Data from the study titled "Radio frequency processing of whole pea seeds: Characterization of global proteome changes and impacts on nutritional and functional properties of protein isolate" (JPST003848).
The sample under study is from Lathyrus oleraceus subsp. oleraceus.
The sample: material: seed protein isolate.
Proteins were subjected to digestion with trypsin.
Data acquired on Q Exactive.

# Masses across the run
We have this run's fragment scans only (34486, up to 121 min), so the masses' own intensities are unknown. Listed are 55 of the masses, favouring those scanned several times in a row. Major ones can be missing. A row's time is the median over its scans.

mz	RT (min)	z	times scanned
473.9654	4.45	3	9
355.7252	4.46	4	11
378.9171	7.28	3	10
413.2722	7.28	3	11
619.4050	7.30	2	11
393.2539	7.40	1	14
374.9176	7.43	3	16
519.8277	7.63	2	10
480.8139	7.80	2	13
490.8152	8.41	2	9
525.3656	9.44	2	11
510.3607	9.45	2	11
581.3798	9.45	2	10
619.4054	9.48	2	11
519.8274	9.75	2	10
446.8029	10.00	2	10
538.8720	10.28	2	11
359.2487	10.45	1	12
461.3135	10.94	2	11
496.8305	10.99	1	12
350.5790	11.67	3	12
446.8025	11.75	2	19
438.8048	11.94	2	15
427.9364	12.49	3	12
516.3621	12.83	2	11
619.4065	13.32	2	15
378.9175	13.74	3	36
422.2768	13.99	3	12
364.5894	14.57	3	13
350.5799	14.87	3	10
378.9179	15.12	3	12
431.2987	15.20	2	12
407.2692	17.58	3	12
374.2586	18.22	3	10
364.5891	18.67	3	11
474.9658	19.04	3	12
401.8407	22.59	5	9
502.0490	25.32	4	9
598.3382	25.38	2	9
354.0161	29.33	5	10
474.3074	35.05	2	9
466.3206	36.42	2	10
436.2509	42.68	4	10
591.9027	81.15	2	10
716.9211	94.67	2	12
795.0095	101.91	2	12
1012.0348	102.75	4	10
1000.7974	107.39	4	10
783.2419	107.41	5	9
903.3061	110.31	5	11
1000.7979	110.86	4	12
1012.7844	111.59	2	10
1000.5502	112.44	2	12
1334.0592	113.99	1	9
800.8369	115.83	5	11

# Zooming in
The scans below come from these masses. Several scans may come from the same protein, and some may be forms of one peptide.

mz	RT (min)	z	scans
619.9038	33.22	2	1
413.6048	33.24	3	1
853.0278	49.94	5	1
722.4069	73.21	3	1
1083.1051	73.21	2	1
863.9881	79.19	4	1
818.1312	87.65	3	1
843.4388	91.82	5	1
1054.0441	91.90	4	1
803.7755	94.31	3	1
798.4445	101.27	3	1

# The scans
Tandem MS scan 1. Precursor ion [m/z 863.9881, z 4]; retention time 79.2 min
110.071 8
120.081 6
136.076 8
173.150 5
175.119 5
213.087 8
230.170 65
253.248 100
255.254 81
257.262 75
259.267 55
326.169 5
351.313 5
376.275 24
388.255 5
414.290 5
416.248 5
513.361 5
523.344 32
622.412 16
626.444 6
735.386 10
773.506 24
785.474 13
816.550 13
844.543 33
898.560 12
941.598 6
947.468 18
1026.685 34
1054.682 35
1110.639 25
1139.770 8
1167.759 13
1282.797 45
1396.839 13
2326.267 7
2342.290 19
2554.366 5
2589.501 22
Match: (+229.16)-WK(+229.16)APLIDNPDFK(+229.16)DDPDLYVFK(+229.16)
Confidence: 99%
Other possibilities: n/a
Peak assignments: [(120.081, "imm F"), (136.076, "imm Y"), (230.170, "tag ion"), (326.169, "PDL internal"), (376.275, "y1"), (388.255, "a1"), (416.248, "b1"), (523.344, "y2"), (622.412, "y3"), (735.386, "DFK(+229.16)D internal"), (773.506, "b2"), (785.474, "y4"), (816.550, "a3"), (844.543, "b3"), (898.560, "y5"), (941.598, "b4"), (947.468, "PDFK(+229.16)DD internal"), (1026.685, "a5"), (1054.682, "b5"), (1110.639, "y7"), (1139.770, "a6"), (1167.759, "b6"), (1282.797, "b7"), (1396.839, "b8"), (2326.267, "b14-NH3")]

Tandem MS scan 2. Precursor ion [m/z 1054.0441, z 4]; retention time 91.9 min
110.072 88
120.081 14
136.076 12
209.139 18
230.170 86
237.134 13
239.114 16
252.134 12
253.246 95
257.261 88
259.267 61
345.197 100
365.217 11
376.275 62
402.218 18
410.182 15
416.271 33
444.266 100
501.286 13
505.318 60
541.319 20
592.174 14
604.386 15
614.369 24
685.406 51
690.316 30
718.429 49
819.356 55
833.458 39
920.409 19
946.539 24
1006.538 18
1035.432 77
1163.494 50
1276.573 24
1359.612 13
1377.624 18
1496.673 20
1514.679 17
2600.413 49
Match: [+229.1629]-DVPC[+45.9877]ETDQLTHVYTFIIRPDATYSILIDNVEK[+229.1629]
Confidence: 90%
Other possibilities: n/a
Peak assignments: [(110.072, "imm H"), (120.081, "imm F"), (136.076, "imm Y"), (209.139, "HV-CO internal"), (230.170, "tag ion"), (237.134, "HV internal"), (239.114, "TH internal"), (345.197, "b1"), (376.275, "y1"), (416.271, "a2"), (444.266, "b2"), (505.318, "y2"), (541.319, "b3"), (592.174, "PC[+45.9877]ETD internal"), (604.386, "y3"), (690.316, "b4"), (718.429, "y4"), (819.356, "b5"), (833.458, "y5"), (920.409, "b6"), (946.539, "y6"), (1035.432, "b7"), (1163.494, "b8"), (1276.573, "b9"), (1359.612, "b10-H2O"), (1377.624, "b10"), (1496.673, "b11-H2O"), (1514.679, "b11"), (2600.413, "y20")]

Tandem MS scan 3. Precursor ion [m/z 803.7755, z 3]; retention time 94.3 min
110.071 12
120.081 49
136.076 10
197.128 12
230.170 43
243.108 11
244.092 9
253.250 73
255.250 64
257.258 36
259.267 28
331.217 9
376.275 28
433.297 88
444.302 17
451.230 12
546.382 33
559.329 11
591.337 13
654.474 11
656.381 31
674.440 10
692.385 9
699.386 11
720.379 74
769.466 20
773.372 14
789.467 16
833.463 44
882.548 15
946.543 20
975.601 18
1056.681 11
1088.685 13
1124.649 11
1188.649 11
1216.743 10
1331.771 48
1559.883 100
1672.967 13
Match: (+229.16)-TLM(+15.99)ELLNQLDGFDQLGK(+229.16)
Confidence: 99%
Other possibilities: n/a
Peak assignments: [(120.081, "imm F"), (230.170, "tag ion"), (331.217, "b1"), (376.275, "y1"), (433.297, "y2"), (444.302, "b2"), (546.382, "y3"), (591.337, "b3"), (656.381, "b4-CH4SO"), (674.440, "y4"), (692.385, "a4"), (720.379, "b4"), (769.466, "b5-CH4SO"), (789.467, "y5"), (833.463, "b5"), (882.548, "b6-CH4SO"), (946.543, "b6"), (1124.649, "b8-CH4SO"), (1188.649, "b8")]

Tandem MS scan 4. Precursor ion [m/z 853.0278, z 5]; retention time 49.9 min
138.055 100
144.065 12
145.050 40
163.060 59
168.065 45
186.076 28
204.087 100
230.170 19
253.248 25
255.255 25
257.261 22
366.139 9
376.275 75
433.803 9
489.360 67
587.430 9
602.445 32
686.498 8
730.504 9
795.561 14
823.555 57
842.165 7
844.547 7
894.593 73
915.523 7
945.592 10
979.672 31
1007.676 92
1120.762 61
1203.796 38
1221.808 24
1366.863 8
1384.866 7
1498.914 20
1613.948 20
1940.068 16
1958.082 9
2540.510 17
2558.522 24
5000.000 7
Match: no peptide assigned

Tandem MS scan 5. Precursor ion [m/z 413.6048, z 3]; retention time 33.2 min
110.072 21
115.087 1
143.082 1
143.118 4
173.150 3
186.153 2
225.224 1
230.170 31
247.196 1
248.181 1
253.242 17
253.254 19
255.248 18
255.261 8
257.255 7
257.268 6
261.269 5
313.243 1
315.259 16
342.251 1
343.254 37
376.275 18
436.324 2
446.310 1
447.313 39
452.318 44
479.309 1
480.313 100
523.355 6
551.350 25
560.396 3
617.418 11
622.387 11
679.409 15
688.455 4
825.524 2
Match: (+229.16)-IHAAGIAK(+229.16)
Confidence: 99%
Other possibilities: n/a
Peak assignments: [(110.072, "imm H"), (115.087, "AA-CO internal"), (143.082, "AA internal"), (230.170, "tag ion"), (315.259, "a1"), (343.254, "b1"), (376.275, "y1"), (447.313, "y2"), (452.318, "a2"), (480.313, "b2"), (523.355, "a3"), (551.350, "b3"), (560.396, "y3"), (617.418, "y4"), (622.387, "b4"), (679.409, "b5"), (688.455, "y5")]

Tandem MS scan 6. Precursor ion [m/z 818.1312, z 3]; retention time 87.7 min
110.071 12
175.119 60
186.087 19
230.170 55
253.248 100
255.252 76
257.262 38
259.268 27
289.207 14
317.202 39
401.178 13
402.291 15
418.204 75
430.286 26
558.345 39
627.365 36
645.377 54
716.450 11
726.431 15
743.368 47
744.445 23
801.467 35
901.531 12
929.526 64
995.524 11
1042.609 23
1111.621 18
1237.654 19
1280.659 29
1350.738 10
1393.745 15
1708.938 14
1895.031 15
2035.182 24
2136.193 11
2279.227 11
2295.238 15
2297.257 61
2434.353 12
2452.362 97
Match: (+229.16)-SLQSVGQIIGEVLRPLDNER
Confidence: 99%
Other possibilities: n/a
Peak assignments: [(175.119, "y1"), (186.087, "GQ internal"), (230.170, "tag ion"), (289.207, "a1"), (317.202, "b1"), (401.178, "y3-NH3"), (402.291, "a2"), (418.204, "y3"), (430.286, "b2"), (558.345, "b3"), (627.365, "b4-H2O"), (645.377, "b4"), (716.450, "a5"), (726.431, "b5-H2O"), (743.368, "y6"), (744.445, "b5"), (801.467, "b6"), (901.531, "a7"), (929.526, "b7"), (995.524, "y8-NH3"), (1042.609, "b8"), (1111.621, "y9"), (1280.659, "y11-NH3"), (1393.745, "y12-NH3"), (1708.938, "y15"), (1895.031, "y17"), (2035.182, "b17"), (2136.193, "y19"), (2452.362, "precursor")]

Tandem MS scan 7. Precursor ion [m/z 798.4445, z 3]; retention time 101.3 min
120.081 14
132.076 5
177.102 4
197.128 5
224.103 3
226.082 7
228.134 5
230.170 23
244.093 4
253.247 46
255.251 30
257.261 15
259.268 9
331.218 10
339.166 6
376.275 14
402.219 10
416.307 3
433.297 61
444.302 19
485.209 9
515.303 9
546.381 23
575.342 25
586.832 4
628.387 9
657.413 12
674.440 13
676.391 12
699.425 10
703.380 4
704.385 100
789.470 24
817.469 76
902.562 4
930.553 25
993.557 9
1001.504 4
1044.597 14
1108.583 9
Relative to scan 3, this peptide measures about 15.99 Da lighter. Recurring here: that scan's b1, b2, y1, y2, y3, y4 and y5. Moved by the same mass: scan 3's b3 to 575.342, b4 to 704.385, b5 to 817.469, b6 to 930.553.
Match: (+229.16)-TLMELLNQLDGFDQLGK(+229.16)
Confidence: 99%
Other possibilities: n/a
Peak assignments: [(120.081, "imm F"), (228.134, "LN internal"), (230.170, "tag ion"), (244.093, "DQ internal"), (331.218, "b1"), (376.275, "y1"), (416.307, "a2"), (433.297, "y2"), (444.302, "b2"), (546.381, "y3"), (575.342, "b3"), (657.413, "y4-NH3"), (674.440, "y4"), (676.391, "a4"), (704.385, "b4"), (789.470, "y5"), (817.469, "b5"), (902.562, "a6"), (930.553, "b6"), (993.557, "y7"), (1044.597, "b7"), (1108.583, "y8")]

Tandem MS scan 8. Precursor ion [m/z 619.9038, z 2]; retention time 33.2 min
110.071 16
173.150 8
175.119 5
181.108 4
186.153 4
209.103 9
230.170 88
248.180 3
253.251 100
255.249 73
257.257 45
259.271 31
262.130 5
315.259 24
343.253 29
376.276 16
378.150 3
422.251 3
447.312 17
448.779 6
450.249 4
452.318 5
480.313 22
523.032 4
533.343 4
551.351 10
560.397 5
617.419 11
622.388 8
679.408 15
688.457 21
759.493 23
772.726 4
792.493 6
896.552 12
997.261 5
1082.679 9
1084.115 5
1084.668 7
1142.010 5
The same neutral mass as scan 5, at another charge and at about the same time. Shared peaks include scan 5's b3, b4, b5, y1, y2, y3, y4 and y5.
Match: (+229.16)-IHAAGIAK(+229.16)
Confidence: 99%
Other possibilities: n/a
Peak assignments: [(110.071, "imm H"), (230.170, "tag ion"), (315.259, "a1"), (343.253, "b1"), (376.276, "y1"), (447.312, "y2"), (448.779, "y7++"), (452.318, "a2"), (480.313, "b2"), (533.343, "b3-H2O"), (551.351, "b3"), (560.397, "y3"), (617.419, "y4"), (622.388, "b4"), (679.408, "b5"), (688.457, "y5"), (759.493, "y6"), (792.493, "b6"), (896.552, "y7")]

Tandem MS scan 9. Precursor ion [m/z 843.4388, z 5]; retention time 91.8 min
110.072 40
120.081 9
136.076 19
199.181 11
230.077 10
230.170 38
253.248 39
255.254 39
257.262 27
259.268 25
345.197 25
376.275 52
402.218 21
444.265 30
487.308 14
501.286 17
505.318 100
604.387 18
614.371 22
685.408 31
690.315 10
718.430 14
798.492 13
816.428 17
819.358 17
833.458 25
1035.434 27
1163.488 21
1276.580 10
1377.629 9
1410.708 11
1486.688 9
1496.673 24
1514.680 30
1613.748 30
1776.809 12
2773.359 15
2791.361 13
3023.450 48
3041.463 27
Same neutral mass as scan 2, at another charge and at about the same time. Recurring here: scan 2's b9, b10, b11, y1, y2, y3, y4 and y5.
Match: [+229.1629]-DVPC[+45.9877]ETDQLTHVYTFIIRPDATYSILIDNVEK[+229.1629]
Confidence: 90%
Other possibilities: n/a
Peak assignments: [(110.072, "imm H"), (120.081, "imm F"), (136.076, "imm Y"), (230.077, "DN internal"), (230.170, "tag ion"), (345.197, "b1"), (376.275, "y1"), (444.265, "b2"), (487.308, "y2-H2O"), (505.318, "y2"), (604.387, "y3"), (690.315, "b4"), (718.430, "y4"), (816.428, "y5-NH3"), (819.358, "b5"), (833.458, "y5"), (1035.434, "b7"), (1163.488, "b8"), (1276.580, "b9"), (1377.629, "b10"), (1486.688, "a11"), (1496.673, "b11-H2O"), (1514.680, "b11"), (1613.748, "b12"), (1776.809, "b13"), (2773.359, "b22-H2O"), (2791.361, "b22"), (3023.450, "b24-H2O"), (3041.463, "b24")]

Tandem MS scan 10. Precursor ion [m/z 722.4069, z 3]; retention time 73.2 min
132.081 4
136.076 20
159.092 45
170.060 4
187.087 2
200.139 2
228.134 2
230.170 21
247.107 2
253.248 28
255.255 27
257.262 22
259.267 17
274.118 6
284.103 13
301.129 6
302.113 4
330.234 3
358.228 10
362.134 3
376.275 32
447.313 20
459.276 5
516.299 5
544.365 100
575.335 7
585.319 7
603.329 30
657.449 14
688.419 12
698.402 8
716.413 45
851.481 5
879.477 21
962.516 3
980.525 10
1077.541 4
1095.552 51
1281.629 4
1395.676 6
Match: (+229.16)-QTGSLYTDWNLLPAK(+229.16)
Confidence: 99%
Other possibilities: n/a
Peak assignments: [(136.076, "imm Y"), (159.092, "imm W"), (200.139, "NL-CO internal"), (228.134, "NL internal"), (230.170, "tag ion"), (274.118, "DW-CO internal"), (301.129, "WN internal"), (302.113, "DW internal"), (330.234, "a1"), (358.228, "b1"), (376.275, "y1"), (447.313, "y2"), (459.276, "b2"), (516.299, "b3"), (544.365, "y3"), (575.335, "a4"), (585.319, "b4-H2O"), (603.329, "b4"), (657.449, "y4"), (688.419, "a5"), (698.402, "b5-H2O"), (716.413, "b5"), (851.481, "a6"), (879.477, "b6"), (962.516, "b7-H2O"), (980.525, "b7"), (1077.541, "b8-H2O"), (1095.552, "b8"), (1281.629, "b9"), (1395.676, "b10")]

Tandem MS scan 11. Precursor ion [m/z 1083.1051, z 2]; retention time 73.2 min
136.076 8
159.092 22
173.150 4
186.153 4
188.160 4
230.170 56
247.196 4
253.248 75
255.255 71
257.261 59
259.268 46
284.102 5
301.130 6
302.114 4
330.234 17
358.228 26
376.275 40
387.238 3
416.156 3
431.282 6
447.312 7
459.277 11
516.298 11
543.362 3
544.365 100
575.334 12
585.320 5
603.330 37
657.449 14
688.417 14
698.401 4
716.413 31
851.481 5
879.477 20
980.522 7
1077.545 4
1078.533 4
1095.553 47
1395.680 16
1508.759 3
Same neutral mass as scan 10, at another charge and at about the same time. Recurring here: scan 10's b6, b7, b8, b10, y1, y2, y3 and y4.
Match: (+229.16)-QTGSLYTDWNLLPAK(+229.16)
Confidence: 99%
Other possibilities: n/a
Peak assignments: [(136.076, "imm Y"), (159.092, "imm W"), (230.170, "tag ion"), (301.130, "WN internal"), (302.114, "DW internal"), (330.234, "a1"), (358.228, "b1"), (376.275, "y1"), (416.156, "DWN internal"), (431.282, "a2"), (447.312, "y2"), (459.277, "b2"), (516.298, "b3"), (544.365, "y3"), (575.334, "a4"), (585.320, "b4-H2O"), (603.330, "b4"), (657.449, "y4"), (688.417, "a5"), (698.401, "b5-H2O"), (716.413, "b5"), (851.481, "a6"), (879.477, "b6"), (980.522, "b7"), (1077.545, "b8-H2O"), (1078.533, "b8-NH3"), (1095.553, "b8"), (1395.680, "b10"), (1508.759, "b11")]

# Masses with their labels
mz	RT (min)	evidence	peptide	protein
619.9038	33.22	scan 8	(+229.16)-IHAAGIAK(+229.16)	26S proteasome regulatory subunit S10B B (A0A9D4WJW7)
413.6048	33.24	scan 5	(+229.16)-IHAAGIAK(+229.16)	26S proteasome regulatory subunit S10B B (A0A9D4WJW7)
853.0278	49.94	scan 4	unlabelled	-
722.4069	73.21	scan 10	(+229.16)-QTGSLYTDWNLLPAK(+229.16)	Calreticulin (A0A9D4WAS3)
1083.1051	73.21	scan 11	(+229.16)-QTGSLYTDWNLLPAK(+229.16)	Calreticulin (A0A9D4WAS3)
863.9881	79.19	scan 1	(+229.16)-WK(+229.16)APLIDNPDFK(+229.16)DDPDLYVFK(+229.16)	Calreticulin (A0A9D4WAS3)
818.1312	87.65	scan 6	(+229.16)-SLQSVGQIIGEVLRPLDNER	26S proteasome regulatory subunit S10B B (A0A9D4WJW7)
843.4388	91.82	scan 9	[+229.1629]-DVPC[+45.9877]ETDQLTHVYTFIIRPDATYSILIDNVEK[+229.1629]	Calreticulin (A0A9D4WAS3)
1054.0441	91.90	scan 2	[+229.1629]-DVPC[+45.9877]ETDQLTHVYTFIIRPDATYSILIDNVEK[+229.1629]	Calreticulin (A0A9D4WAS3)
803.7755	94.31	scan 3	(+229.16)-TLM(+15.99)ELLNQLDGFDQLGK(+229.16)	26S proteasome regulatory subunit S10B B (A0A9D4WJW7)
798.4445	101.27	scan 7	(+229.16)-TLMELLNQLDGFDQLGK(+229.16)	26S proteasome regulatory subunit S10B B (A0A9D4WJW7)

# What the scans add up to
- Scans 1, 2, 9, 10 and 11: 3 peptides of Calreticulin (KIW84_064128, A0A9D4WAS3). These scans cover residues 165-211 and 295-315 of its 419 residues.
- Scans 3, 5, 6, 7 and 8: 3 peptides of 26S proteasome regulatory subunit S10B B (KIW84_050505, A0A9D4WJW7). These scans cover residues 54-73, 261-277 and 320-327 of its 398 residues.